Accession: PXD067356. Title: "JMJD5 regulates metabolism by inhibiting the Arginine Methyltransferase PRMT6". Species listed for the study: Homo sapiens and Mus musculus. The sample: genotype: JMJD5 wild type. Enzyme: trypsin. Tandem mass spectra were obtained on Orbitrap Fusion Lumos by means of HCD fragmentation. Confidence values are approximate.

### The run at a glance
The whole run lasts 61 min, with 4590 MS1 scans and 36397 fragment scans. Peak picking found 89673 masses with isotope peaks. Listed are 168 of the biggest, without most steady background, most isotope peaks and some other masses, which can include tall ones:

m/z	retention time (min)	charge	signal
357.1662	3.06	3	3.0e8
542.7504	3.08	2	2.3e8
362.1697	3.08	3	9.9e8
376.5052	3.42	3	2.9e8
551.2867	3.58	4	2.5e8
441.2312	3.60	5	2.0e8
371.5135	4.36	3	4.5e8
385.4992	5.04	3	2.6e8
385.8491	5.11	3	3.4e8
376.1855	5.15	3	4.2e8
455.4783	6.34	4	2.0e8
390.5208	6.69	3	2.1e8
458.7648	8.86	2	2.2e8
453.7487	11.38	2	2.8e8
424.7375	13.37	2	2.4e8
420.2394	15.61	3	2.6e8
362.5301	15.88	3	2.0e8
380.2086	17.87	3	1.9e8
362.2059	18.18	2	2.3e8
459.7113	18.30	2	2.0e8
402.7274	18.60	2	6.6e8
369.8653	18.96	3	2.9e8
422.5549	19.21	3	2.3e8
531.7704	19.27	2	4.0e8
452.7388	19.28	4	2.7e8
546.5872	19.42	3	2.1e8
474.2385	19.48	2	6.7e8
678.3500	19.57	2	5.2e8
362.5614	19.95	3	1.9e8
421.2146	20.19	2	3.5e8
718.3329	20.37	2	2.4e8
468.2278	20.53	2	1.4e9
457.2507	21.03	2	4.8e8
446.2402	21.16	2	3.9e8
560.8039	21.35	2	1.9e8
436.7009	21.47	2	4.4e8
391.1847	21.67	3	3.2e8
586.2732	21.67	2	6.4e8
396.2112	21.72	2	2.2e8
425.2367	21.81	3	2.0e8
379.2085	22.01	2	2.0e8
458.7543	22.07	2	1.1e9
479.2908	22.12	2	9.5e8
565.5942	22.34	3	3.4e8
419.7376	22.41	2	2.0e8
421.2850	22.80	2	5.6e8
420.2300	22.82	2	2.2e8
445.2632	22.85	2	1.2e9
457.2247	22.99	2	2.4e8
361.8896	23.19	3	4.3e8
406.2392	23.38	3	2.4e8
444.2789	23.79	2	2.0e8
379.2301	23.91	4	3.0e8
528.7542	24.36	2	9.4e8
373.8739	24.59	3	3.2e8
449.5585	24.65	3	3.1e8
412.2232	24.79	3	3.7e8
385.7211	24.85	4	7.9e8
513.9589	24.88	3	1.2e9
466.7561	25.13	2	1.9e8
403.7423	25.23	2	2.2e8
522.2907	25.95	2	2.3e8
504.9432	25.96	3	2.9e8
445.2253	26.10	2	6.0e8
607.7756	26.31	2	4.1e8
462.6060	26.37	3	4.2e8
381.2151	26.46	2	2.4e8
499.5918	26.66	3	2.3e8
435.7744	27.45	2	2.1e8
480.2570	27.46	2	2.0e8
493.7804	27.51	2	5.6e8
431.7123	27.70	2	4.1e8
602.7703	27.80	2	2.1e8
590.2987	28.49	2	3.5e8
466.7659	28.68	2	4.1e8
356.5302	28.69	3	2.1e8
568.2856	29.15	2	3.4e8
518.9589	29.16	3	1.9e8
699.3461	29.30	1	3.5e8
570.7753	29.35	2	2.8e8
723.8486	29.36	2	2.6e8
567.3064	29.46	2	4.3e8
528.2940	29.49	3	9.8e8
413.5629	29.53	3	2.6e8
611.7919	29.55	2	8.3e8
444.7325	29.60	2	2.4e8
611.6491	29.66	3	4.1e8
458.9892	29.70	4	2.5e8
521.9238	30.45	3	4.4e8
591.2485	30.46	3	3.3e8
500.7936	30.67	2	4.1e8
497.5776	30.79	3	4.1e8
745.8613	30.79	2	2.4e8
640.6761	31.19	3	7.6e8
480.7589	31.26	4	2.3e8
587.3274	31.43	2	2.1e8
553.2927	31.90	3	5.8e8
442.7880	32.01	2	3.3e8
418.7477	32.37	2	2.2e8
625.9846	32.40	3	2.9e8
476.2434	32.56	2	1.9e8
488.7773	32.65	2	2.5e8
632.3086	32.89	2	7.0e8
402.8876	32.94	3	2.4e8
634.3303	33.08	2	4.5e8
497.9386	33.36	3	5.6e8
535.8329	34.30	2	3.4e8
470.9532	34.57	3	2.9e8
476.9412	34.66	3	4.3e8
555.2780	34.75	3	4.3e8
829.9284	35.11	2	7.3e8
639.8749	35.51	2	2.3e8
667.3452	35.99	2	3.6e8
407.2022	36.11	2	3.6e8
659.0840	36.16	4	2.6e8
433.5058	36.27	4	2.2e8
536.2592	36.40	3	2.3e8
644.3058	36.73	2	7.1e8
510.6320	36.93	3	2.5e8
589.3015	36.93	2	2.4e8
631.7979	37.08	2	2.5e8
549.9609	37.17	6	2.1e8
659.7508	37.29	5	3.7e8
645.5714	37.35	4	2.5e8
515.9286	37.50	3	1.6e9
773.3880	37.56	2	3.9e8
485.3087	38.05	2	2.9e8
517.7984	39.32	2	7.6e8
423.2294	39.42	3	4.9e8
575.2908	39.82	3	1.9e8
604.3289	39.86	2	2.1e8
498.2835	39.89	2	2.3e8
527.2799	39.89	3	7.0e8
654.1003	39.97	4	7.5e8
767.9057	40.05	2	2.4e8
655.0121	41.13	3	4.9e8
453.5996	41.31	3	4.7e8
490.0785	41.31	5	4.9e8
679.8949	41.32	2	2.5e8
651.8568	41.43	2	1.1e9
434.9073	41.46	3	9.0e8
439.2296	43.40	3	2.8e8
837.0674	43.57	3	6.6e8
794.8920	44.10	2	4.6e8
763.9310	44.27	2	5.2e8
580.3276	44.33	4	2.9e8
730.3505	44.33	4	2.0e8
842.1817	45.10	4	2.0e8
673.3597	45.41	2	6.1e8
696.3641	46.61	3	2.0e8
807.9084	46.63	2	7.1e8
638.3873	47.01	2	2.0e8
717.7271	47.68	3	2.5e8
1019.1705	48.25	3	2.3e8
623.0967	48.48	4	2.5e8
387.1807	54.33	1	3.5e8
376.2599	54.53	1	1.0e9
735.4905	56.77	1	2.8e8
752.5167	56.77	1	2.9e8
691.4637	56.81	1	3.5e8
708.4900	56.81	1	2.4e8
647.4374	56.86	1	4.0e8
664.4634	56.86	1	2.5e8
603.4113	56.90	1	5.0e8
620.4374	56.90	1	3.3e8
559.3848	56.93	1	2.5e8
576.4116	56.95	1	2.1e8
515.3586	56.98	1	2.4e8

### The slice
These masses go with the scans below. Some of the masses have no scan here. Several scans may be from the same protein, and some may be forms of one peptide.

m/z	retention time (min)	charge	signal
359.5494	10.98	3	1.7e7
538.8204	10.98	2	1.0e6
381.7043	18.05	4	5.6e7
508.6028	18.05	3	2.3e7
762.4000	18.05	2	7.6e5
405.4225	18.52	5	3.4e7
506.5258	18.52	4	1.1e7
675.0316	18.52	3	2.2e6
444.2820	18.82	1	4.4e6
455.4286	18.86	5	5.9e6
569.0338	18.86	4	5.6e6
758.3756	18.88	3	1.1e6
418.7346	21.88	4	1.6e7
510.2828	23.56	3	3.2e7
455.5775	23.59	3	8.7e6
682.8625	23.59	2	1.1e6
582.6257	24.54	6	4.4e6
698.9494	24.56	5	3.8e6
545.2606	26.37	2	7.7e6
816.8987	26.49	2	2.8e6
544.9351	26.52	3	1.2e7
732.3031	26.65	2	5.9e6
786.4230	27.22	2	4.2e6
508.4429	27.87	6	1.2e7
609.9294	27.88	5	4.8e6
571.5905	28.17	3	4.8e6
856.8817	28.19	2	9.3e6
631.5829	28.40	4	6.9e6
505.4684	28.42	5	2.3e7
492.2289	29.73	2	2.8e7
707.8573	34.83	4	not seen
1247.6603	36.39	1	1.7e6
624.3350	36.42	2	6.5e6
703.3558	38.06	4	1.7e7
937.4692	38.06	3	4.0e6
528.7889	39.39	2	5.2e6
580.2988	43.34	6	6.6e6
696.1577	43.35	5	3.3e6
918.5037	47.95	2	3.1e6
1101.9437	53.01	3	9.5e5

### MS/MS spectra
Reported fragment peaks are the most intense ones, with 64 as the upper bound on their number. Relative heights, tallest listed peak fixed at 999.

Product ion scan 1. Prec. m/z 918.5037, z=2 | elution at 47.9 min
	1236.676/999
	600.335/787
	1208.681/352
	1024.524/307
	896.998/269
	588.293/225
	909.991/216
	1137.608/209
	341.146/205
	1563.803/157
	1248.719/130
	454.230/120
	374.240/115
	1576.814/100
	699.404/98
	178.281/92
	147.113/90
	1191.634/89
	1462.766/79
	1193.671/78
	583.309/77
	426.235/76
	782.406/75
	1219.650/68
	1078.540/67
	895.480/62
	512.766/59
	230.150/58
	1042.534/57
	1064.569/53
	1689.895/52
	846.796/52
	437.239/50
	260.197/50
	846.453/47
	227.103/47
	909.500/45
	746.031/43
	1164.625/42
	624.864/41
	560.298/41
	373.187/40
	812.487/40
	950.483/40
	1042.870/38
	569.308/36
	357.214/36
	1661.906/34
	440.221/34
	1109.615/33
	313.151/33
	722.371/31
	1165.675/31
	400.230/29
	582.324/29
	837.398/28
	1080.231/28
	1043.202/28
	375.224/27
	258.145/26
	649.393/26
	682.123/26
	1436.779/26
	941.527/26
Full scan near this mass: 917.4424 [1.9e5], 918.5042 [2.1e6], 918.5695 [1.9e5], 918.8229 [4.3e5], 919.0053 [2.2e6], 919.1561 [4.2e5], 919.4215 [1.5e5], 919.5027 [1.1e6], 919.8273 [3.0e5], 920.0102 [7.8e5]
Ions assigned: 147.113 = y(1)+ +K, 260.197 = y(2)+ +I, 374.240 = y(3)+ +N, 600.335 = y(5)+ +PE, 699.404 = y(6)+ +V, 812.487 = y(7)+ +I, 941.527 = y(8)+ +E, 1248.719 = y(11)+ +PPL, 624.864 = y(11)++, 1436.779 = y(13)+ +GM, 400.230 = b(3)+ +[+43.0058]-LSR, 588.293 = b(5)+ +GM, 895.480 = b(8)+ +PPL, 1024.524 = b(9)+ +E, 512.766 = b(9)++, 1137.608 = b(10)+ +I, 569.308 = b(10)++, 1236.676 = b(11)+ +V, 1462.766 = b(13)+ +PE, 1576.814 = b(14)+ +N, 1689.895 = b(15)+ +I, 357.214 = y(3)-NH3+, 582.324 = y(5)-H2O+, 583.309 = y(5)-NH3+, 1661.906 = y(15)-H2O+, 440.221 = b(4)-NH3+, 560.298 = b(10)-H2O++, 1219.650 = b(11)-NH3+, 1109.615 = a(10)+, 1208.681 = a(11)+, 909.500 = parent-H2O++, 909.991 = parent-NH3++, 227.103 = internal-PE, 341.146 = internal-PEN, 437.239 = internal-PPLE, 454.230 = internal-PENI, 649.393 = internal-PPLEIV
Peptide call: [+43.0058]-LSRGMPPLEIVPENIK [tentative, 60%]

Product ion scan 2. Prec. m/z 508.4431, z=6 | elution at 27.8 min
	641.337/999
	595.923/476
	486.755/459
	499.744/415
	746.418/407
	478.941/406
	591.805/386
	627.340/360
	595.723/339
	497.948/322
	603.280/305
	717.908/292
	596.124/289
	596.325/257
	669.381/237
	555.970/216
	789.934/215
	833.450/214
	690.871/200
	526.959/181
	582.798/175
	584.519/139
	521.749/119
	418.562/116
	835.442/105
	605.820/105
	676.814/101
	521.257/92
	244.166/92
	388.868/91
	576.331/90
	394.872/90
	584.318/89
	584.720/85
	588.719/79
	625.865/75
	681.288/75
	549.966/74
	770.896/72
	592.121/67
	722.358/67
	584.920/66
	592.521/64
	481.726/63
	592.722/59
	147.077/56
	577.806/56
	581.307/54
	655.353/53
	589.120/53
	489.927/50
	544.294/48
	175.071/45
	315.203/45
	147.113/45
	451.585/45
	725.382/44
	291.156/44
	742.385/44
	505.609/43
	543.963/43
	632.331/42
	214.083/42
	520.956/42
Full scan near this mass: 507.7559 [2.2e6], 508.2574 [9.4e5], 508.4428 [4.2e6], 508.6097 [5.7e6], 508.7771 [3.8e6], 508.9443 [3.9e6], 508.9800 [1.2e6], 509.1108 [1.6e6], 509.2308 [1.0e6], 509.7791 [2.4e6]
Ions assigned: 147.113 = y(1)+ +K, 244.166 = y(2)+ +P, 315.203 = y(3)+ +A, 581.307 = y(5)+ +HE, 291.156 = y(5)++, 576.331 = y(10)++, 625.865 = y(11)++ +V, 669.381 = y(12)++ +S, 717.908 = y(13)++ +P, 478.941 = y(13)+++, 746.418 = y(14)++ +G, 497.948 = y(14)+++, 789.934 = y(15)++ +S, 526.959 = y(15)+++, 833.450 = y(16)++ +S, 555.970 = y(16)+++, 591.805 = b(11)++, 394.872 = b(11)+++, 641.337 = b(12)++ +V, 690.871 = b(13)++ +V, 489.927 = b(14)+++ +S, 632.331 = b(19)+++, 582.798 = b(11)-H2O++, 725.382 = b(14)-H2O++, 505.609 = parent-NH3^6, 147.077 = internal-SS-CO, 175.071 = internal-SS
Peptide call: AGETVRSRHTSVVSSGPSVLRSTLHEAPK [good, 90%]

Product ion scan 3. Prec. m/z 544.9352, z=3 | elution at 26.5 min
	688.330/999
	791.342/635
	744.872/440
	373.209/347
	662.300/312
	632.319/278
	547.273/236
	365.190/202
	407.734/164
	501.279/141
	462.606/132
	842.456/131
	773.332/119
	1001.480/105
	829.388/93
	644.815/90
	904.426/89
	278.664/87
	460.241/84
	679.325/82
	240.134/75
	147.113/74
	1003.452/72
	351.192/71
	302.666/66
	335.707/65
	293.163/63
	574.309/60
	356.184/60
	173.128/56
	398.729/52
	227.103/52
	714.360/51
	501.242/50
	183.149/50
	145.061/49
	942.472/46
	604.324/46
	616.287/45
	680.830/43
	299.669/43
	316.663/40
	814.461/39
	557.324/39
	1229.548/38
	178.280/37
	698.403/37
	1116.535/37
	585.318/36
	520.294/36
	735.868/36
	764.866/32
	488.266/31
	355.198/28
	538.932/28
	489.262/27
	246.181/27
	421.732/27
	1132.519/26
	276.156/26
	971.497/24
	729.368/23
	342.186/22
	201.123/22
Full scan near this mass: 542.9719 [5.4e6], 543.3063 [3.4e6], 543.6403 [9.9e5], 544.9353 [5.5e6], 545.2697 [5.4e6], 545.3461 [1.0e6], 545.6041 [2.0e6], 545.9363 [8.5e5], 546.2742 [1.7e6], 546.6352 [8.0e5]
Ions assigned: 147.113 = y(1)+ +K, 276.156 = y(2)+ +E, 373.209 = y(3)+ +P, 460.241 = y(4)+ +S, 547.273 = y(5)+ +S, 662.300 = y(6)+ +D, 791.342 = y(7)+ +E, 904.426 = y(8)+ +I, 1001.480 = y(9)+ +P, 501.242 = y(9)++, 1132.519 = y(10)+ +M, 644.815 = y(11)++ +R, 688.330 = y(12)++ +S, 744.872 = y(13)++ +I, 145.061 = b(2)+ +GS, 501.279 = b(5)+ +ISR, 632.319 = b(6)+ +M, 316.663 = b(6)++, 729.368 = b(7)+ +P, 365.190 = b(7)++, 842.456 = b(8)+ +I, 421.732 = b(8)++, 971.497 = b(9)+ +E, 679.325 = b(13)++, 355.198 = y(3)-H2O+, 356.184 = y(3)-NH3+, 773.332 = y(7)-H2O+, 735.868 = y(13)-H2O++, 240.134 = b(3)-H2O+, 604.324 = a(6)+, 814.461 = a(8)+, 538.932 = parent-H2O+++, 173.128 = internal-SI-CO, 201.123 = internal-SI, 227.103 = internal-PE, 342.186 = internal-MPI, 488.266 = internal-ISRM
Peptide call: GSISRMPIEDSSPEK [firm, 99%]

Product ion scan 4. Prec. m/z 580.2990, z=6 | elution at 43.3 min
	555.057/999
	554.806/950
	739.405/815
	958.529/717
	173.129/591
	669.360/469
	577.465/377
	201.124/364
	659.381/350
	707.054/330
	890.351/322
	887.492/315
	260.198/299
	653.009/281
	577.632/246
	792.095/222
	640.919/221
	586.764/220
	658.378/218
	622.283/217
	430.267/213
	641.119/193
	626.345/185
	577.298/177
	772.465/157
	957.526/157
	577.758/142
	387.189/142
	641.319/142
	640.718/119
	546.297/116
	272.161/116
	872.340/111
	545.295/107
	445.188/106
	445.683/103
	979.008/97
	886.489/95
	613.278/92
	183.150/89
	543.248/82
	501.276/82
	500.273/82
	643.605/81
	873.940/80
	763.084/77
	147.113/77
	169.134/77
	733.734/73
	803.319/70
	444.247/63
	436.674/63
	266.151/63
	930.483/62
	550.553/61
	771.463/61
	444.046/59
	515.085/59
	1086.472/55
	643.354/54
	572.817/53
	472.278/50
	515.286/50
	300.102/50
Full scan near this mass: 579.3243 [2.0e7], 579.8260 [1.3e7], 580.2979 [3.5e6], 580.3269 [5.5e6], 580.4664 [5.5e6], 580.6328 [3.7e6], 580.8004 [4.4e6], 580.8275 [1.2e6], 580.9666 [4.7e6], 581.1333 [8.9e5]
Ions assigned: 147.113 = y(1)+ +K, 260.198 = y(2)+ +L, 626.345 = y(17)+++, 669.360 = y(18)+++ +E, 707.054 = y(19)+++ +L, 739.405 = y(20)+++ +P, 763.084 = y(21)+++ +A, 792.095 = y(22)+++ +S, 444.247 = y(4)-H2O+, 300.102 = b(3)-NH3+, 803.319 = b(7)-NH3+, 890.351 = b(8)-NH3+, 445.188 = b(8)-H2O++, 445.683 = b(8)-NH3++, 1086.472 = b(10)-NH3+, 543.248 = b(10)-H2O++, 586.764 = b(11)-H2O++, 622.283 = b(12)-H2O++, 577.298 = parent-H2O^6, 577.465 = parent-NH3^6, 577.632 = parent-NH3^6 isotope
Peptide call: QGMSMRESPVSAPLEGLIC[+57.0215]RALPRGSPHSDLK [good, 90%]
Another precursor seems to contribute: SLADILDPSVK, charge 2, m/z 579.32; its peaks: 201.124 = b(2)+, 272.161 = b(3)+, 387.189 = b(4)+, 430.267 = y(4)+, 500.273 = b(5)+, 545.295 = y(5)+, 658.378 = y(6)+, 771.463 = y(7)+, 886.489 = y(8)+, 957.526 = y(9)+

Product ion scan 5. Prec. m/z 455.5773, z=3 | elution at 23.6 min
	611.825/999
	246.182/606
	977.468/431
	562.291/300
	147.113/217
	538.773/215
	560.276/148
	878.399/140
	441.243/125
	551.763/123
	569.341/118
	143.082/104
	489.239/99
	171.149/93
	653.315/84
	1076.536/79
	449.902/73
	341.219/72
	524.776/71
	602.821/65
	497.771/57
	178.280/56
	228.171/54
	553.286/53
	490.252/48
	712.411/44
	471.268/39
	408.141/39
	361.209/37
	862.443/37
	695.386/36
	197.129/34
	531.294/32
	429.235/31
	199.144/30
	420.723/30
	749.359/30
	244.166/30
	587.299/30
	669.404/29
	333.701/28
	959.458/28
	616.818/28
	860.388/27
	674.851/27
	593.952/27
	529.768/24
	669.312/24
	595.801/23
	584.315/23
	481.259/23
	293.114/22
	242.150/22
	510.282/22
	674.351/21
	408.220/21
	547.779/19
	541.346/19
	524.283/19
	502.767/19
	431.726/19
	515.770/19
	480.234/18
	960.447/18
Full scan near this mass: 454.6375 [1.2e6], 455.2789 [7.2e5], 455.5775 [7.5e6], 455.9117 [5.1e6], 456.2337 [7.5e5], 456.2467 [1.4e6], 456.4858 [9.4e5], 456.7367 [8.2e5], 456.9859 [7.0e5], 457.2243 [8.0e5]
Ions assigned: 147.113 = y(1)+ +K, 246.182 = y(2)+ +V, 361.209 = y(3)+ +D, 490.252 = y(4)+ +E, 653.315 = y(5)+ +Y, 497.771 = y(8)++ +RGK, 562.291 = y(9)++ +E, 611.825 = y(10)++ +V, 408.220 = y(10)+++, 143.082 = b(1)+ +[+43.0058]-V, 242.150 = b(2)+ +V, 584.315 = b(5)+ +ERG, 712.411 = b(6)+ +K, 502.767 = b(8)++ +YE, 560.276 = b(9)++ +D, 228.171 = y(2)-H2O+, 553.286 = y(9)-H2O++, 602.821 = y(10)-H2O++, 695.386 = b(6)-NH3+, 429.235 = b(7)-H2O++, 551.763 = b(9)-NH3++, 449.902 = parent-NH3+++, 293.114 = internal-YE, 408.141 = internal-YED, 471.268 = internal-ERGK
Peptide call: [+43.0058]-VVERGKYEDVK [good, 85%]

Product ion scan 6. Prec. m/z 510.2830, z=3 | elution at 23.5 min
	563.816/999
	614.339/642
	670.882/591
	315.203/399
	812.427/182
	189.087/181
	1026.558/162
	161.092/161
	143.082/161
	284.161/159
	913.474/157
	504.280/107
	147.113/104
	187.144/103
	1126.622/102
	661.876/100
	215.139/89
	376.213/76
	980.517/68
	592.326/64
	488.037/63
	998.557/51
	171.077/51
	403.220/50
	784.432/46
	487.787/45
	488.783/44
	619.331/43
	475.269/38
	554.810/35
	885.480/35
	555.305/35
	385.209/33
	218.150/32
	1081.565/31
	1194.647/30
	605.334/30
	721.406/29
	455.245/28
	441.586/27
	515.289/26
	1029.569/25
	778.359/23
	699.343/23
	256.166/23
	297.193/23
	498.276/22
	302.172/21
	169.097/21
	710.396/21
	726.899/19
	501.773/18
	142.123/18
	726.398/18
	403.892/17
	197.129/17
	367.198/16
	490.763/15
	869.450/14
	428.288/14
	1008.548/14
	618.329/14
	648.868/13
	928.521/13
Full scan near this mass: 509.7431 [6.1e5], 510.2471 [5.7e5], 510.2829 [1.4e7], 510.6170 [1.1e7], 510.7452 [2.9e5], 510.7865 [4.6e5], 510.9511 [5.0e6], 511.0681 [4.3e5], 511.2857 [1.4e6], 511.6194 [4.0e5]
Ions assigned: 147.113 = y(1)+ +K, 218.150 = y(2)+ +A, 315.203 = y(3)+ +P, 428.288 = y(4)+ +I, 928.521 = y(8)+, 1029.569 = y(9)+ +T, 515.289 = y(9)++, 1126.622 = y(10)+ +P, 563.816 = y(10)++, 614.339 = y(11)++ +T, 670.882 = y(12)++ +L, 721.406 = y(13)++ +T, 189.087 = b(2)+ +ST, 302.172 = b(3)+ +L, 403.220 = b(4)+ +T, 885.480 = b(8)+, 297.193 = y(3)-H2O+, 554.810 = y(10)-H2O++, 555.305 = y(10)-NH3++, 605.334 = y(11)-H2O++, 661.876 = y(12)-H2O++, 171.077 = b(2)-H2O+, 284.161 = b(3)-H2O+, 385.209 = b(4)-H2O+, 161.092 = a(2)+, 504.280 = parent-H2O+++, 169.097 = internal-PA, 187.144 = internal-TL-CO, 197.129 = internal-TL-H2O, 215.139 = internal-TL, 699.343 = internal-PTQRES
Peptide call: STLTPTQRESIPAK [firm, 99%]

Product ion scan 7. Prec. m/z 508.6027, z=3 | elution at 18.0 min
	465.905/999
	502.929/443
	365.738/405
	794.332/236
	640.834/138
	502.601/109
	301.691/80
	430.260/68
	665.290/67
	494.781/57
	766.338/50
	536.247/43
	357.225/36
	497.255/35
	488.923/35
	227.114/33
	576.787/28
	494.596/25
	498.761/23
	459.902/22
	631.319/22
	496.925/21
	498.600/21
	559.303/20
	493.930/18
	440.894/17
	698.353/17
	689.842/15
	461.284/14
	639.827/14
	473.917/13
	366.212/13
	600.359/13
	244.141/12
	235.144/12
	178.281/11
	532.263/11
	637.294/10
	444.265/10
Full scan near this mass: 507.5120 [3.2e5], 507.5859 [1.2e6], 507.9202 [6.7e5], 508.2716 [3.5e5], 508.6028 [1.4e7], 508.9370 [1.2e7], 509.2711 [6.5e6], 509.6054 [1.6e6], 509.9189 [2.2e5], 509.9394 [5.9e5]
Ions assigned: 461.284 = y(4)+, 365.738 = y(6)++ +LR, 430.260 = y(7)++ +E, 494.781 = y(8)++ +E, 559.303 = y(9)++ +E, 640.834 = y(10)++ +Y, 244.141 = b(2)+ +SR, 536.247 = b(4)+ +YE, 665.290 = b(5)+ +E, 794.332 = b(6)+ +E, 532.263 = b(8)++ +LR, 600.359 = y(5)-NH3+, 357.225 = y(6)-NH3++, 227.114 = b(2)-NH3+, 637.294 = a(5)+, 766.338 = a(6)+, 502.601 = parent-H2O+++, 502.929 = parent-NH3+++
Peptide call: SRYEEELRTRGK [firm, 99%]

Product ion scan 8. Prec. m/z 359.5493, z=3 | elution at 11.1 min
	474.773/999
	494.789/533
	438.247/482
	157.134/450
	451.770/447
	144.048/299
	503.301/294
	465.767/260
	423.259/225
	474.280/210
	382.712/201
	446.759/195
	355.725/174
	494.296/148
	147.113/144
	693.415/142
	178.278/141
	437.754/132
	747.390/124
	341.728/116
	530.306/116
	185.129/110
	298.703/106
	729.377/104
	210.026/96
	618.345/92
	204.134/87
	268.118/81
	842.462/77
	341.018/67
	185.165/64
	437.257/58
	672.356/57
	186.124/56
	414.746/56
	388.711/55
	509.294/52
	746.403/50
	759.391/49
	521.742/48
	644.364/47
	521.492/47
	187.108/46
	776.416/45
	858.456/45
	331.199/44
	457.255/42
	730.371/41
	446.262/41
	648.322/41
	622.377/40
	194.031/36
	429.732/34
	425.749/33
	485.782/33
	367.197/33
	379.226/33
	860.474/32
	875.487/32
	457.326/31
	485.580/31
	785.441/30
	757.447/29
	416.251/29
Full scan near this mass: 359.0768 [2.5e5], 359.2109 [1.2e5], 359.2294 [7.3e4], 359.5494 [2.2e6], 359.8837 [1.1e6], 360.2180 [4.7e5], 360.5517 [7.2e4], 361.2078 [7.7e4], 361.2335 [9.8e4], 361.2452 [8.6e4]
Ions assigned: 147.113 = y(1)+ +K, 204.134 = y(2)+ +G, 367.197 = y(3)+ +Y, 446.759 = y(7)++, 503.301 = y(8)++ +L, 185.129 = b(2)+ +AL, 298.703 = b(5)++ +VRR, 355.725 = b(6)++ +N, 437.257 = b(7)++ +Y, 465.767 = b(8)++ +G, 186.124 = y(2)-H2O+, 187.108 = y(2)-NH3+, 776.416 = y(6)-NH3+, 388.711 = y(6)-NH3++, 875.487 = y(7)-NH3+, 438.247 = y(7)-NH3++, 494.789 = y(8)-NH3++, 693.415 = b(6)-NH3+, 457.255 = b(8)-NH3++, 157.134 = a(2)+
Peptide call: ALVRRNYGK [firm, 99%]

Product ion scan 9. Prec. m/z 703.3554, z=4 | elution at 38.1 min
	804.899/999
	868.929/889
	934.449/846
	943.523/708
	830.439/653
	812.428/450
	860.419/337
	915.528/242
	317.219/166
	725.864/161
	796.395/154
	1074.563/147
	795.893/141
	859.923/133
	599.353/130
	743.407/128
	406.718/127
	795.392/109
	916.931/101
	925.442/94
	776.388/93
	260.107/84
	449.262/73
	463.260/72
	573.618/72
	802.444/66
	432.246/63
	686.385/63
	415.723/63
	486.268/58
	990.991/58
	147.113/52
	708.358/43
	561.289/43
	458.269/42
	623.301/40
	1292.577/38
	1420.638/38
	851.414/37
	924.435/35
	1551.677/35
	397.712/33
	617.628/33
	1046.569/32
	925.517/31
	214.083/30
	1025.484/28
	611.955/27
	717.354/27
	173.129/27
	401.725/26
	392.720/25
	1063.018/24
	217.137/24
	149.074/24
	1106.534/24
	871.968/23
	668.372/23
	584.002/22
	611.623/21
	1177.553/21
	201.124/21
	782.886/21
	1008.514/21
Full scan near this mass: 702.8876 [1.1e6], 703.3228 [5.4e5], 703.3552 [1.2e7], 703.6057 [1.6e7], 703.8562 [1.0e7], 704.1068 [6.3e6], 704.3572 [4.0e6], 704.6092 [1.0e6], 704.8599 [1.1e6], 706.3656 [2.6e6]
Ions assigned: 147.113 = y(1)+ +K, 317.219 = y(3)+ +GL, 432.246 = y(4)+ +D, 561.289 = y(5)+ +E, 708.358 = y(6)+ +F, 795.392 = y(7)+ +S, 924.435 = y(8)+ +E, 1025.484 = y(9)+ +T, 725.864 = y(13)++, 776.388 = y(14)++ +T, 804.899 = y(15)++ +G, 868.929 = y(16)++ +Q, 934.449 = y(17)++ +M, 623.301 = y(17)+++, 990.991 = y(18)++ +I, 1063.018 = y(20)++ +GS, 1106.534 = y(21)++ +S, 486.268 = b(4)+, 599.353 = b(5)+ +L, 686.385 = b(6)+ +S, 743.407 = b(7)+ +G, 830.439 = b(8)+ +S, 415.723 = b(8)++, 943.523 = b(9)+ +I, 1074.563 = b(10)+ +M, 1008.514 = b(19)++, 717.354 = y(13)-NH3++, 795.893 = y(15)-H2O++, 859.923 = y(16)-H2O++, 860.419 = y(16)-NH3++, 925.442 = y(17)-H2O++, 668.372 = b(6)-H2O+, 812.428 = b(8)-H2O+, 406.718 = b(8)-H2O++, 925.517 = b(9)-H2O+, 463.260 = b(9)-H2O++, 802.444 = a(8)+, 915.528 = a(9)+, 1046.569 = a(10)+, 173.129 = internal-TV-CO, 201.124 = internal-TV, 260.107 = internal-MQ, 796.395 = y(15)-H2O++ isotope
Peptide call: ERTVLSGSIMQGTPRATTESFEDGLK [firm, 99%]

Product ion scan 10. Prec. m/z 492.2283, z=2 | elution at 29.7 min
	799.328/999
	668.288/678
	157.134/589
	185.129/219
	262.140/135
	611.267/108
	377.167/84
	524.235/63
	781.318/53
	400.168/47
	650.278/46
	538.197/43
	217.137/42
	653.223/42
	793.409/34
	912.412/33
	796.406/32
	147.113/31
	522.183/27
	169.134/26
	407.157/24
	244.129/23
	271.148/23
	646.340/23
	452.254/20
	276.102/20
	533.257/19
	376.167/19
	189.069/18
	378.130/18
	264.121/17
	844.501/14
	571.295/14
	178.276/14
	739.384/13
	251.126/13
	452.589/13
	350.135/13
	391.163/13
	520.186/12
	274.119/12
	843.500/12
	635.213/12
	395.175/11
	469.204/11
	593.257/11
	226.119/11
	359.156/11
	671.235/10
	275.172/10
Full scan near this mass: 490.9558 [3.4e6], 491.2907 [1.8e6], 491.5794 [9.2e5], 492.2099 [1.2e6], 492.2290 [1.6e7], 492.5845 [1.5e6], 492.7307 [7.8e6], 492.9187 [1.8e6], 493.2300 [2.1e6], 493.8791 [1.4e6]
Ions assigned: 147.113 = y(1)+ +K, 262.140 = y(2)+ +D, 377.167 = y(3)+ +D, 524.235 = y(4)+ +F, 611.267 = y(5)+ +S, 668.288 = y(6)+ +G, 799.328 = y(7)+ +M, 400.168 = y(7)++, 912.412 = y(8)+ +L, 185.129 = b(2)+ +AL, 244.129 = y(2)-H2O+, 359.156 = y(3)-H2O+, 593.257 = y(5)-H2O+, 650.278 = y(6)-H2O+, 781.318 = y(7)-H2O+, 391.163 = y(7)-H2O++, 157.134 = a(2)+, 189.069 = internal-MG, 276.102 = internal-MGS, 350.135 = internal-SFD, 378.130 = internal-FDD, 407.157 = internal-GSFD
Peptide call: ALMGSFDDK [firm, 99%]
Another precursor seems to contribute: EKNDPVFLEEAGK, charge 3, m/z 492.58; its peaks: 275.172 = y(3)+, 533.257 = y(5)+, 646.340 = y(6)+, 793.409 = y(7)+

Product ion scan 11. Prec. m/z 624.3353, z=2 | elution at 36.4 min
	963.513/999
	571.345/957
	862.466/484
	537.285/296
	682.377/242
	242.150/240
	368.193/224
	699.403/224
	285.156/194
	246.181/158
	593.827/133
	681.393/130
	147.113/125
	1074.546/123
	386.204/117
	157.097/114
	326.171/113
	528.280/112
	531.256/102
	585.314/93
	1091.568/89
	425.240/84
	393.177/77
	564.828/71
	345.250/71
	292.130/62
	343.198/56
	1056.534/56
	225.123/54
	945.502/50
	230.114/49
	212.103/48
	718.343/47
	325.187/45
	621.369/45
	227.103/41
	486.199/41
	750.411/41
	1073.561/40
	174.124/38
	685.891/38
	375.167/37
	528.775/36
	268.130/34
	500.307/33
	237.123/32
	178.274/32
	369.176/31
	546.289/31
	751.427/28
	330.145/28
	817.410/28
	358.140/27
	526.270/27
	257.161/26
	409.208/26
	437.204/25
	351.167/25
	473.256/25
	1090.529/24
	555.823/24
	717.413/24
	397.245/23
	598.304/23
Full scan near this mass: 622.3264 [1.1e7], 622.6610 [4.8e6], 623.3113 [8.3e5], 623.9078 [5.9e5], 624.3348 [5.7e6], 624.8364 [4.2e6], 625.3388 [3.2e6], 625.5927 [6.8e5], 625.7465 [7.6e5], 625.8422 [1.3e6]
Ions assigned: 147.113 = y(1)+ +K, 246.181 = y(2)+ +V, 345.250 = y(3)+ +V, 571.345 = y(5)+ +PE, 699.403 = y(6)+ +Q, 862.466 = y(7)+ +Y, 963.513 = y(8)+ +T, 1091.568 = y(9)+ +Q, 546.289 = y(9)++, 157.097 = b(1)+ +[+43.0058]-L, 285.156 = b(2)+ +Q, 386.204 = b(3)+ +T, 681.393 = y(6)-H2O+, 682.377 = y(6)-NH3+, 945.502 = y(8)-H2O+, 473.256 = y(8)-H2O++, 1073.561 = y(9)-H2O+, 1074.546 = y(9)-NH3+, 537.285 = y(9)-H2O++, 268.130 = b(2)-NH3+, 368.193 = b(3)-H2O+, 369.176 = b(3)-NH3+, 531.256 = b(4)-H2O+, 257.161 = a(2)+, 212.103 = internal-QT-H2O, 227.103 = internal-PE, 230.114 = internal-QT, 292.130 = internal-YQ, 326.171 = internal-PEV, 375.167 = internal-QTY-H2O, 393.177 = internal-QTY, 425.240 = internal-PEVV
Peptide call: [+43.0058]-LQTYQPEVVK [good, 85%]

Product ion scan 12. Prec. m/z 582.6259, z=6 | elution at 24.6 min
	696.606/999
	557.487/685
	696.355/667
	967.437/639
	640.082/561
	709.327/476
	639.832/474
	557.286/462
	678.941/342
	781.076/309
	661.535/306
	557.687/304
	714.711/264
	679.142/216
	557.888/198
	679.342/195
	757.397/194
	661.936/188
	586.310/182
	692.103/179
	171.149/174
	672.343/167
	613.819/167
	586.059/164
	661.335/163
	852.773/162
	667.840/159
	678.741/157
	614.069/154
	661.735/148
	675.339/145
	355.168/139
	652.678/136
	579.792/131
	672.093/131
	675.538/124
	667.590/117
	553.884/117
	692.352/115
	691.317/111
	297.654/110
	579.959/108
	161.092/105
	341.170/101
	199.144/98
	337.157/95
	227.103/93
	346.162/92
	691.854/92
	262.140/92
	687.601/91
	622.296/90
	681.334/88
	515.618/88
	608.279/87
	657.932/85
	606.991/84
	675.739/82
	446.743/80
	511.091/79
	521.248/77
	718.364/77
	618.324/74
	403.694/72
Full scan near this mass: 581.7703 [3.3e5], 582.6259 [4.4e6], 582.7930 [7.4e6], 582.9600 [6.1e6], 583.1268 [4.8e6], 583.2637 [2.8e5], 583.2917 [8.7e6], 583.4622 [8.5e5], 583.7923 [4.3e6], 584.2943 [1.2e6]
Ions assigned: 262.140 = y(2)+ +DK, 606.991 = y(16)+++, 652.678 = y(17)+++ +H, 714.711 = y(19)+++ +SV, 757.397 = y(20)+++ +Q, 781.076 = y(21)+++ +A, 852.773 = y(23)+++ +SQ, 622.296 = b(5)+, 709.327 = b(6)+ +S, 355.168 = b(6)++, 403.694 = b(7)++ +P, 613.819 = y(11)-NH3++, 691.317 = b(6)-H2O+, 346.162 = b(6)-H2O++, 161.092 = a(2)+, 681.334 = a(6)+, 579.792 = parent-NH3^6, 521.248 = internal-SNRY, 579.959 = parent-NH3^6 isotope
Peptide call: TSNRYSPESQAQSVHHQRPGSRVSPENLVDK [good, 90%]

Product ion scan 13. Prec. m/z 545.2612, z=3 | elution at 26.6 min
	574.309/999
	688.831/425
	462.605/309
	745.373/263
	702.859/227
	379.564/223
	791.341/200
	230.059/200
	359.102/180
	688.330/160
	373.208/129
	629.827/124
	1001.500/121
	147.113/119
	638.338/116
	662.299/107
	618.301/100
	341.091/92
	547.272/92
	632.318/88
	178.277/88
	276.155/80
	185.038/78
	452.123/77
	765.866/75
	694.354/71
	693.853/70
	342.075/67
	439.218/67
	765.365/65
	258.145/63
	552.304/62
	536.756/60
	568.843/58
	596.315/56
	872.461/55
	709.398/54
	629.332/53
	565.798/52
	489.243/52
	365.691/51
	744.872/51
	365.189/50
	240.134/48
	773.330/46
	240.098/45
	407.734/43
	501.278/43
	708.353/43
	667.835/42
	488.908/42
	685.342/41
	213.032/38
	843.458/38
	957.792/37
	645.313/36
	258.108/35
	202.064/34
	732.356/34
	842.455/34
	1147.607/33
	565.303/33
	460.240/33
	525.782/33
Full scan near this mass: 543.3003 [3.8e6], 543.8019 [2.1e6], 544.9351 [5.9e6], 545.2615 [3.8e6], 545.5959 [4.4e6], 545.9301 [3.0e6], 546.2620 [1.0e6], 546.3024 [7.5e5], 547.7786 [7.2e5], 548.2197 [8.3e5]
Ions assigned: 147.113 = y(1)+ +K, 276.155 = y(2)+ +E, 373.208 = y(3)+ +P, 460.240 = y(4)+ +S, 547.272 = y(5)+ +S, 662.299 = y(6)+ +D, 791.341 = y(7)+ +E, 688.330 = y(12)++, 744.872 = y(13)++ +I, 258.145 = b(3)+ +GSI, 501.278 = b(5)+ +SR, 632.318 = b(6)+ +M, 365.189 = b(7)++ +P, 842.455 = b(8)+ +I, 773.330 = y(7)-H2O+, 240.134 = b(3)-H2O+, 365.691 = b(7)++ isotope, 688.831 = y(12)++ isotope, 745.373 = y(13)++ isotope, 843.458 = b(8)+ isotope
Peptide call: GSISRMPIEDSSPEK at M+1 [good, 85%]

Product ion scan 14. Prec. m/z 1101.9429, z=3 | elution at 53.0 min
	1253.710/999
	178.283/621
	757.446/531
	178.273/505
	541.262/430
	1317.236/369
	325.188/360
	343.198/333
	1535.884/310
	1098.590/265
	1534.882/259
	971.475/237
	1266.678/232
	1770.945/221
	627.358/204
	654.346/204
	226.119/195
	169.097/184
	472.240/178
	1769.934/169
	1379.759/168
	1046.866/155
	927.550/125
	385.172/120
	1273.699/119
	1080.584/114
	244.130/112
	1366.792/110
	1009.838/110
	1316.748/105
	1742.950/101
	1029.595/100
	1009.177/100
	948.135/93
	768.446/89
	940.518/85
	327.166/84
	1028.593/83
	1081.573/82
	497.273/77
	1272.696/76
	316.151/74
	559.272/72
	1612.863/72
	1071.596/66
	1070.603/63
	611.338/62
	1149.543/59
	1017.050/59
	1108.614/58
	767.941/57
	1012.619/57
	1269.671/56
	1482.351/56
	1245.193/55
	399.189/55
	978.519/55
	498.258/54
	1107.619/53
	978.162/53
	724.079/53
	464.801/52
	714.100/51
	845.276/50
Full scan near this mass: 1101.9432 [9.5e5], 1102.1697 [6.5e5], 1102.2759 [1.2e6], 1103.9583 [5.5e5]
Ions assigned: 757.446 = y(7)+, 927.550 = y(9)+ +GI, 1028.593 = y(10)+ +T, 1253.710 = y(12)+ +PQ, 627.358 = y(12)++, 1366.792 = y(13)+ +L, 1534.882 = y(15)+ +PA, 767.941 = y(15)++, 1316.748 = y(26)++, 244.130 = b(2)+ +[+43.0058]-IS, 343.198 = b(3)+ +V, 472.240 = b(4)+ +E, 559.272 = b(5)+ +S, 1269.671 = b(12)+, 1769.934 = b(17)+, 226.119 = b(2)-H2O+, 325.188 = b(3)-H2O+, 541.262 = b(5)-H2O+, 654.346 = b(6)-H2O+, 1107.619 = b(10)-H2O+, 1017.050 = b(20)-H2O++, 169.097 = internal-PA, 316.151 = internal-SVE, 327.166 = internal-PQT, 399.189 = internal-PTEA, 497.273 = internal-PQTGI, 611.338 = internal-PTEALV, 768.446 = y(15)++ isotope, 1029.595 = y(10)+ isotope, 1108.614 = b(10)-H2O+ isotope, 1535.884 = y(15)+ isotope, 1770.945 = b(17)+ isotope
Peptide call: [+43.0058]-ISVESIPSLRGSITQGTPALPQTGIPTEALVK [tentative, 40%]

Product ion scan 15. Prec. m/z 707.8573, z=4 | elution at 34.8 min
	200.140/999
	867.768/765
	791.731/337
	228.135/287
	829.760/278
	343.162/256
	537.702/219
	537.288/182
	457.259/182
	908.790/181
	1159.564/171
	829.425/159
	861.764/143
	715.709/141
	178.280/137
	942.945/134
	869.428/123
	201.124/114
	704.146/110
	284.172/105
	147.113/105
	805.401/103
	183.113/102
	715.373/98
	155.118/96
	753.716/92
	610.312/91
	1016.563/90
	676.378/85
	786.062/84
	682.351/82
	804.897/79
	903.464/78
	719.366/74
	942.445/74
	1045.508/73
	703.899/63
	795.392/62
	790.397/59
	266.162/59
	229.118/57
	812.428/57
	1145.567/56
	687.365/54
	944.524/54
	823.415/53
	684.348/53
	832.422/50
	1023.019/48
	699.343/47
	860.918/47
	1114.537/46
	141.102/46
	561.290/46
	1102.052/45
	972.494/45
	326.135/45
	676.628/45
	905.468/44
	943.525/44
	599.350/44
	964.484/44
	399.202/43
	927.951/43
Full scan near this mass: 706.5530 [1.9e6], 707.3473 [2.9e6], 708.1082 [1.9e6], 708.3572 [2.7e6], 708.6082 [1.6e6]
Ions assigned: 147.113 = y(1)+ +K, 561.290 = y(5)+, 795.392 = y(7)+ +SF, 804.897 = y(15)++, 942.445 = y(17)++ +M[+15.9949]Q, 1114.537 = y(21)++, 599.350 = b(5)+, 943.525 = b(9)+, 812.428 = b(8)-H2O+, 805.401 = y(15)++ isotope, 942.945 = y(17)++ isotope, 944.524 = b(9)+ isotope
Peptide call: ERTVLSGSIM[+15.9949]QGTPRATTESFEDGLK at M+2 [tentative, 60%]

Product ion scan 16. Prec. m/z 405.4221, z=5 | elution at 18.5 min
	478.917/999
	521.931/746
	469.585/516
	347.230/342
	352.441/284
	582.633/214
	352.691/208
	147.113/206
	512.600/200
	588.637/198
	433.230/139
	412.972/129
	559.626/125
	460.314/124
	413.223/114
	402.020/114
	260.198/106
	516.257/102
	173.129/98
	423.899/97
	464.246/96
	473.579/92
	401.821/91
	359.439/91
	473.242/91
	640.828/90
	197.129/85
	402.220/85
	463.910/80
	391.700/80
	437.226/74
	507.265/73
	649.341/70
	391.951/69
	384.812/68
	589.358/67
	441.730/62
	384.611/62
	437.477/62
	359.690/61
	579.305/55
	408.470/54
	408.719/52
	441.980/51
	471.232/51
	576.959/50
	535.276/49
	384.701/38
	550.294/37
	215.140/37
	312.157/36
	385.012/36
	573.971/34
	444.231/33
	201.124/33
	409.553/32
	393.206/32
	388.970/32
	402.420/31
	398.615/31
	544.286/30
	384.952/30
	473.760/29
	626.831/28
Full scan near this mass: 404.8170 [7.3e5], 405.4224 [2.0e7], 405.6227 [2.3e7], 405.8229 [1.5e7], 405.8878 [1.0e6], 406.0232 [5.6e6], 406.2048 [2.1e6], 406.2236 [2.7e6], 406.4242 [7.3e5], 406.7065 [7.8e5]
Ions assigned: 147.113 = y(1)+ +K, 260.198 = y(2)+ +L, 347.230 = y(3)+ +S, 460.314 = y(4)+ +I, 589.358 = y(5)+ +E, 471.232 = b(4)+, 393.206 = b(7)++ +GTR, 409.553 = b(11)+++, 649.341 = b(12)++ +A, 433.230 = b(12)+++, 478.917 = b(13)+++ +H, 521.931 = b(14)+++ +E, 559.626 = b(15)+++ +I, 588.637 = b(16)+++ +S, 640.828 = b(12)-NH3++, 401.821 = parent-H2O^5, 402.020 = parent-NH3^5, 173.129 = internal-IS-CO, 201.124 = internal-IS, 402.220 = parent-NH3^5 isotope, 402.420 = parent-NH3^5 2nd isotope
Peptide call: NAREGTRSPRTAHEISLK [firm, 99%]

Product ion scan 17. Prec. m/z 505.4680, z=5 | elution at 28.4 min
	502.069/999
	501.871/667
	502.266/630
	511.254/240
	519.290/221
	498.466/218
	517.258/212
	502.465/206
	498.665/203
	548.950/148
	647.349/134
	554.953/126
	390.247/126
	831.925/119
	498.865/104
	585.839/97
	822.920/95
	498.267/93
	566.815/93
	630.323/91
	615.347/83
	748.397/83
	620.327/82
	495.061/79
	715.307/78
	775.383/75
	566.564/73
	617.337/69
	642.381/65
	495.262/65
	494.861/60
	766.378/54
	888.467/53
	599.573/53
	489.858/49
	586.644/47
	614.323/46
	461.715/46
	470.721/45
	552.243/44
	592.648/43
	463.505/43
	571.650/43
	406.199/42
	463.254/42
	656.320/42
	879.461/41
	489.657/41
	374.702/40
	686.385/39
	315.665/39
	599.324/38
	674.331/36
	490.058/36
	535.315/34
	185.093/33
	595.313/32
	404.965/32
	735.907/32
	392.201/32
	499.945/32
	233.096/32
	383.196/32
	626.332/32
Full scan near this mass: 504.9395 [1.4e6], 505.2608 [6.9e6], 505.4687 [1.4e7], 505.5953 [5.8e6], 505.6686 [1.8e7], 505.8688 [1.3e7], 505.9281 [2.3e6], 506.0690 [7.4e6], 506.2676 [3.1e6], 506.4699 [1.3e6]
Ions assigned: 390.247 = y(3)+ +SRK, 519.290 = y(4)+ +E, 647.349 = y(5)+ +Q, 748.397 = y(6)+ +T, 374.702 = y(6)++, 735.907 = y(12)++, 571.650 = y(14)+++ +EI, 617.337 = y(15)+++ +H, 674.331 = b(6)+, 406.199 = b(7)++ +H, 470.721 = b(8)++ +E, 775.383 = b(13)++, 517.258 = b(13)+++, 831.925 = b(14)++ +I, 554.953 = b(14)+++, 888.467 = b(15)++ +L, 592.648 = b(15)+++, 626.332 = b(16)+++ +T, 502.266 = y(4)-NH3+, 630.323 = y(5)-NH3+, 315.665 = y(5)-NH3++, 656.320 = b(6)-H2O+, 461.715 = b(8)-H2O++, 766.378 = b(13)-H2O++, 822.920 = b(14)-H2O++, 879.461 = b(15)-H2O++, 233.096 = a(2)+, 501.871 = parent-H2O^5, 502.069 = parent-NH3^5
Peptide call: EMGRSIHEIPRQDILTQESRK [firm, 99%]
Another precursor seems to contribute: HGDEIYIAPSGVQK, charge 3, m/z 505.26; its peaks: 552.243 = b(5)+, 615.347 = y(6)+, 686.385 = y(7)+, 715.307 = b(6)+

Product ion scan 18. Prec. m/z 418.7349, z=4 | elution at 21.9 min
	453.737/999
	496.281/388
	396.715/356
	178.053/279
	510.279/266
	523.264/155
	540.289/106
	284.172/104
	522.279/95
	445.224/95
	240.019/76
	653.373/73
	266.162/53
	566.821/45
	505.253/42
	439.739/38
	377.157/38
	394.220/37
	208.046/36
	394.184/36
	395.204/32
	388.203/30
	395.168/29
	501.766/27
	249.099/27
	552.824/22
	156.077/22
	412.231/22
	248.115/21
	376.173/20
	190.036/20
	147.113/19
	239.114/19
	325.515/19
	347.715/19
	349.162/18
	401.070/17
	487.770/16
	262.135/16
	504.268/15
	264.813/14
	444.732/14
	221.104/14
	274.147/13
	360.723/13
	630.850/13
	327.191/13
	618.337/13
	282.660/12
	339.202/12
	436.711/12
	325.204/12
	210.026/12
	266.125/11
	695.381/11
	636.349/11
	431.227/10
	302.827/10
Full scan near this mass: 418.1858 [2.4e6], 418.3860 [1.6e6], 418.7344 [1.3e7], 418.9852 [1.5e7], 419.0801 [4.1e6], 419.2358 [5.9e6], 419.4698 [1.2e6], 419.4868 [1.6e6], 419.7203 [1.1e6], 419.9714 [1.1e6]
Ions assigned: 147.113 = y(1)+ +K, 284.172 = y(2)+ +H, 412.231 = y(3)+ +Q, 540.289 = y(4)+ +Q, 653.373 = y(5)+ +L, 327.191 = y(5)++, 282.660 = b(4)++, 339.202 = b(5)++ +L, 396.715 = b(6)++ +D, 264.813 = b(6)+++, 453.737 = b(7)++ +N, 302.827 = b(7)+++, 510.279 = b(8)++ +L, 566.821 = b(9)++ +L, 630.850 = b(10)++ +Q, 266.162 = y(2)-H2O+, 394.220 = y(3)-H2O+, 395.204 = y(3)-NH3+, 522.279 = y(4)-H2O+, 523.264 = y(4)-NH3+, 262.135 = y(4)-NH3++, 636.349 = y(5)-NH3+, 274.147 = b(4)-NH3++, 388.203 = b(6)-NH3++, 444.732 = b(7)-H2O++, 445.224 = b(7)-NH3++, 501.766 = b(8)-NH3++, 266.125 = internal-QH, 394.184 = internal-QQH
Peptide call: RRHNLDNLLQQHK [firm, 99%]

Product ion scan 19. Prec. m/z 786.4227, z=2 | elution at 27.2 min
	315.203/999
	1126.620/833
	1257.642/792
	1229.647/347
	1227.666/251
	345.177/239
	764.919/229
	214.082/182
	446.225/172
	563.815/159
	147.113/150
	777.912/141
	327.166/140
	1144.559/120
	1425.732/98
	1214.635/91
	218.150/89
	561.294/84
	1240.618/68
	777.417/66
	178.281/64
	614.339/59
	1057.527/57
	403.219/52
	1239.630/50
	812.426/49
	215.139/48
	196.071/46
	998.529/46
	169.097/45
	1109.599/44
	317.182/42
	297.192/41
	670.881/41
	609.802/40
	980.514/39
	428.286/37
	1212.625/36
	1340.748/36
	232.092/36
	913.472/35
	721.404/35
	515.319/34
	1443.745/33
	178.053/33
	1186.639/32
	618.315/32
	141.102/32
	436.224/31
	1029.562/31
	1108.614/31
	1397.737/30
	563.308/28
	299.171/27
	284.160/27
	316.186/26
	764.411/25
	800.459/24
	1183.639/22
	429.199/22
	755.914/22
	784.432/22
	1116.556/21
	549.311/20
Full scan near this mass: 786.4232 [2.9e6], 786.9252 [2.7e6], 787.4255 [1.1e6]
Relative to scan 6, the neutral mass is about 43.00 Da heavier. Recurring here: scan 6's y(3)+, y(4)+, y(9)+, y(10)+, y(10)++, y(11)++, y(12)++ and y(13)++. Moved by the same mass: scan 6's b(2)+ to 232.092, b(3)+ to 345.177, b(4)+ to 446.225.
Ions assigned: 147.113 = y(1)+ +K, 218.150 = y(2)+ +A, 315.203 = y(3)+ +P, 428.286 = y(4)+ +I, 515.319 = y(5)+ +S, 800.459 = y(7)+ +RE, 1029.562 = y(9)+ +TQ, 1126.620 = y(10)+ +P, 563.815 = y(10)++, 1227.666 = y(11)+ +T, 614.339 = y(11)++, 1340.748 = y(12)+ +L, 670.881 = y(12)++, 721.404 = y(13)++ +T, 232.092 = b(2)+ +[+43.0058]-ST, 345.177 = b(3)+ +L, 446.225 = b(4)+ +T, 1057.527 = b(9)+, 1144.559 = b(10)+ +S, 1257.642 = b(11)+ +I, 1425.732 = b(13)+ +PA, 297.192 = y(3)-H2O+, 1108.614 = y(10)-H2O+, 1109.599 = y(10)-NH3+, 214.082 = b(2)-H2O+, 327.166 = b(3)-H2O+, 1239.630 = b(11)-H2O+, 1240.618 = b(11)-NH3+, 317.182 = a(3)+, 1229.647 = a(11)+, 1397.737 = a(13)+, 777.417 = parent-H2O++, 777.912 = parent-NH3++, 141.102 = internal-PA-CO, 169.097 = internal-PA, 215.139 = internal-TL, 316.186 = internal-TLT
Peptide call: [+43.0058]-STLTPTQRESIPAK [good, 90%]

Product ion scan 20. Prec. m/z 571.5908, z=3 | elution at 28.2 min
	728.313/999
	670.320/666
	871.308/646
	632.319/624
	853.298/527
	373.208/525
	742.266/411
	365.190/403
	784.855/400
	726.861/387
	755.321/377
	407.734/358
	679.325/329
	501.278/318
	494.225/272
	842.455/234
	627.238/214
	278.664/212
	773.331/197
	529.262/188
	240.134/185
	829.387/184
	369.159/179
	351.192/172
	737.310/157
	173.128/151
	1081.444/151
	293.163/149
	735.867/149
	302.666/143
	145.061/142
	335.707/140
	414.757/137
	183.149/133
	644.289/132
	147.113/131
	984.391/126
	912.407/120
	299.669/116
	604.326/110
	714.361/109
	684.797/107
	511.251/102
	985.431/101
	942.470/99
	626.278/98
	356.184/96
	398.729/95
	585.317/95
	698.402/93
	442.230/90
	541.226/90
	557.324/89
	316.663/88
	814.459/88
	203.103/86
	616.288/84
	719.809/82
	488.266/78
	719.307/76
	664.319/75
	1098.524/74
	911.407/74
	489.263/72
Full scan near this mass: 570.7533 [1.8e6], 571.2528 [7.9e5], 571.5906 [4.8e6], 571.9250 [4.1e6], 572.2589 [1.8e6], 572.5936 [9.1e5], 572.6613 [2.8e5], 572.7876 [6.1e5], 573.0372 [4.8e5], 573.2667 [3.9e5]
Against scan 3, the neutral mass is about 79.97 Da heavier. The peaks in common include scan 3's b(2)+, b(5)+, b(6)+, b(6)++, b(7)++, b(8)+, y(1)+ and y(3)+. Shifted by that mass, divided by the ion's charge: scan 3's b(13)++ to 719.307, y(5)+ to 627.238, y(6)+ to 742.266, y(7)+ to 871.308, y(8)+ to 984.391.
Ions assigned: 147.113 = y(1)+ +K, 373.208 = y(3)+ +PE, 627.238 = y(5)+ +SS[+79.9663], 742.266 = y(6)+ +D, 871.308 = y(7)+ +E, 984.391 = y(8)+ +I, 1081.444 = y(9)+ +P, 541.226 = y(9)++, 684.797 = y(11)++ +RM, 728.313 = y(12)++ +S, 784.855 = y(13)++ +I, 145.061 = b(2)+ +GS, 501.278 = b(5)+ +ISR, 632.319 = b(6)+ +M, 316.663 = b(6)++, 365.190 = b(7)++ +P, 842.455 = b(8)+ +I, 719.307 = b(13)++, 356.184 = y(3)-NH3+, 442.230 = y(4)-H3PO4+, 529.262 = y(5)-H3PO4+, 644.289 = y(6)-H3PO4+, 773.331 = y(7)-H3PO4+, 853.298 = y(7)-H2O+, 679.325 = y(12)-H3PO4++, 735.867 = y(13)-H3PO4++, 240.134 = b(3)-H2O+, 670.320 = b(13)-H3PO4++, 604.326 = a(6)+, 814.459 = a(8)+, 488.266 = internal-ISRM, 719.809 = b(13)++ isotope
Peptide call: GSISRMPIEDSS[+79.9663]PEK [good, 95%]

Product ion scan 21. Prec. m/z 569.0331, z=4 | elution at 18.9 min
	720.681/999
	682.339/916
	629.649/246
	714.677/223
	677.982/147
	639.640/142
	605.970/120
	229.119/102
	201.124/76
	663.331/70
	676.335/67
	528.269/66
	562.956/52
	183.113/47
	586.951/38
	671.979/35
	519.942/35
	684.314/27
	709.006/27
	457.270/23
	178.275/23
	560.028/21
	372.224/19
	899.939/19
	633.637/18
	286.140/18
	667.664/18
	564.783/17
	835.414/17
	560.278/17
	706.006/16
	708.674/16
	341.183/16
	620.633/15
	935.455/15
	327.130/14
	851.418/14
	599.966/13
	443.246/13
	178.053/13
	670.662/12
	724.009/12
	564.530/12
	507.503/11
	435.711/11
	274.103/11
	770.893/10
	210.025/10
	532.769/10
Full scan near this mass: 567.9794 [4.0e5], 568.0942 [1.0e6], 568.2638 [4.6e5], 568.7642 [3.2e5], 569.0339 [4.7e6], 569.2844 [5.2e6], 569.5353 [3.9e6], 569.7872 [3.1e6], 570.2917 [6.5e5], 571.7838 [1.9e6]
Ions assigned: 457.270 = y(8)++, 443.246 = y(11)+++ +ERE, 519.942 = y(13)+++ +TE, 562.956 = y(14)+++ +E, 605.970 = y(15)+++ +E, 629.649 = y(16)+++ +A, 663.331 = y(17)+++ +T, 682.339 = y(18)+++ +G, 720.681 = y(19)+++ +D, 229.119 = b(2)+ +ID, 286.140 = b(3)+ +G, 770.893 = y(13)-NH3++, 835.414 = y(14)-NH3++, 899.939 = y(15)-NH3++, 935.455 = y(16)-NH3++, 201.124 = a(2)+, 564.530 = parent-H2O++++, 274.103 = internal-DGT, 564.783 = parent-H2O++++ isotope
Peptide call: IDGTAEETEEREQATPRGRK [good, 90%]

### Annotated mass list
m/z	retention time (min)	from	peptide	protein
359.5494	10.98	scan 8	ALVRRNYGK	NCOR1
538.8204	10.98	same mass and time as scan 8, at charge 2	ALVRRNYGK	NCOR1
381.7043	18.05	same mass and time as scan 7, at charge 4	SRYEEELRTRGK	NCOR1
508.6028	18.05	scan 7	SRYEEELRTRGK	NCOR1
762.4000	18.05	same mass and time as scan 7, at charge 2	SRYEEELRTRGK	NCOR1
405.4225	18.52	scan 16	NAREGTRSPRTAHEISLK	NCOR1
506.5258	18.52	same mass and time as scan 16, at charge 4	NAREGTRSPRTAHEISLK	NCOR1
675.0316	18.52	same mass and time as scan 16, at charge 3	NAREGTRSPRTAHEISLK	NCOR1
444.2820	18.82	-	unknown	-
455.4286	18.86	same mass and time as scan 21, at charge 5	IDGTAEETEEREQATPRGRK	NCOR1
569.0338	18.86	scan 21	IDGTAEETEEREQATPRGRK	NCOR1
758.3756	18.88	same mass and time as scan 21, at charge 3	IDGTAEETEEREQATPRGRK	NCOR1
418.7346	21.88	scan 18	RRHNLDNLLQQHK	NCOR1
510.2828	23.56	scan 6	STLTPTQRESIPAK	NCOR1
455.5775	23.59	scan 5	[+43.0058]-VVERGKYEDVK	NCOR1
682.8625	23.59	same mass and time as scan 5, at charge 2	[+43.0058]-VVERGKYEDVK	NCOR1
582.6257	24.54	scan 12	TSNRYSPESQAQSVHHQRPGSRVSPENLVDK	NCOR1
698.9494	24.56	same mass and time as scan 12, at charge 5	TSNRYSPESQAQSVHHQRPGSRVSPENLVDK	NCOR1
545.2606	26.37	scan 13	GSISRMPIEDSSPEK at M+1	NCOR1
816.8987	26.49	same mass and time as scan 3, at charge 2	GSISRMPIEDSSPEK	NCOR1
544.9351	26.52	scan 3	GSISRMPIEDSSPEK	NCOR1
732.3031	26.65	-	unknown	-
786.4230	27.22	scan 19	[+43.0058]-STLTPTQRESIPAK	NCOR1
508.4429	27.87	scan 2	AGETVRSRHTSVVSSGPSVLRSTLHEAPK	NCOR1
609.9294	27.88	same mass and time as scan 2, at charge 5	AGETVRSRHTSVVSSGPSVLRSTLHEAPK	NCOR1
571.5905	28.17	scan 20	GSISRMPIEDSS[+79.9663]PEK	NCOR1
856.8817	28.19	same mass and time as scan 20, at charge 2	GSISRMPIEDSS[+79.9663]PEK	NCOR1
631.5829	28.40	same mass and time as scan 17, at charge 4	EMGRSIHEIPRQDILTQESRK	NCOR1
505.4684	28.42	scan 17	EMGRSIHEIPRQDILTQESRK	NCOR1
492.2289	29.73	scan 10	ALMGSFDDK	NCOR1
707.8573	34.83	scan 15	ERTVLSGSIM[+15.9949]QGTPRATTESFEDGLK at M+2 (uncertain)	NCOR1, if the peptide is right
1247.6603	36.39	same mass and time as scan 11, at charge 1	[+43.0058]-LQTYQPEVVK	NCOR1
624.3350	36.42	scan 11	[+43.0058]-LQTYQPEVVK	NCOR1
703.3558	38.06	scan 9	ERTVLSGSIMQGTPRATTESFEDGLK	NCOR1
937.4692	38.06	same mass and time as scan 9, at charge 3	ERTVLSGSIMQGTPRATTESFEDGLK	NCOR1
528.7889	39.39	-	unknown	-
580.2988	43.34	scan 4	QGMSMRESPVSAPLEGLIC[+57.0215]RALPRGSPHSDLK	NCOR1
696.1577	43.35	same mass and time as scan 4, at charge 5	QGMSMRESPVSAPLEGLIC[+57.0215]RALPRGSPHSDLK	NCOR1
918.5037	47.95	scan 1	[+43.0058]-LSRGMPPLEIVPENIK (uncertain)	NCOR1, if the peptide is right
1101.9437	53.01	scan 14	[+43.0058]-ISVESIPSLRGSITQGTPALPQTGIPTEALVK (only a guess)	NCOR1, if the peptide is right

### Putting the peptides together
- Scans 2, 3, 4, 5, 6, 7, 8, 9, 10, 11, 12, 13, 16, 17, 18, 19, 20 and 21: 15 peptides of Nuclear receptor corepressor 1 (NCOR1, O75376). These scans cover residues 489-497, 554-573, 671-683, 1185-1199, 1227-1244, 1256-1313, 1346-1366, 1429-1468, 1519-1532, 1913-1924, 1989-1998, 2097-2127 and 2270-2278 of its 2440 residues. Scans 1, 14 and 15 may belong here too.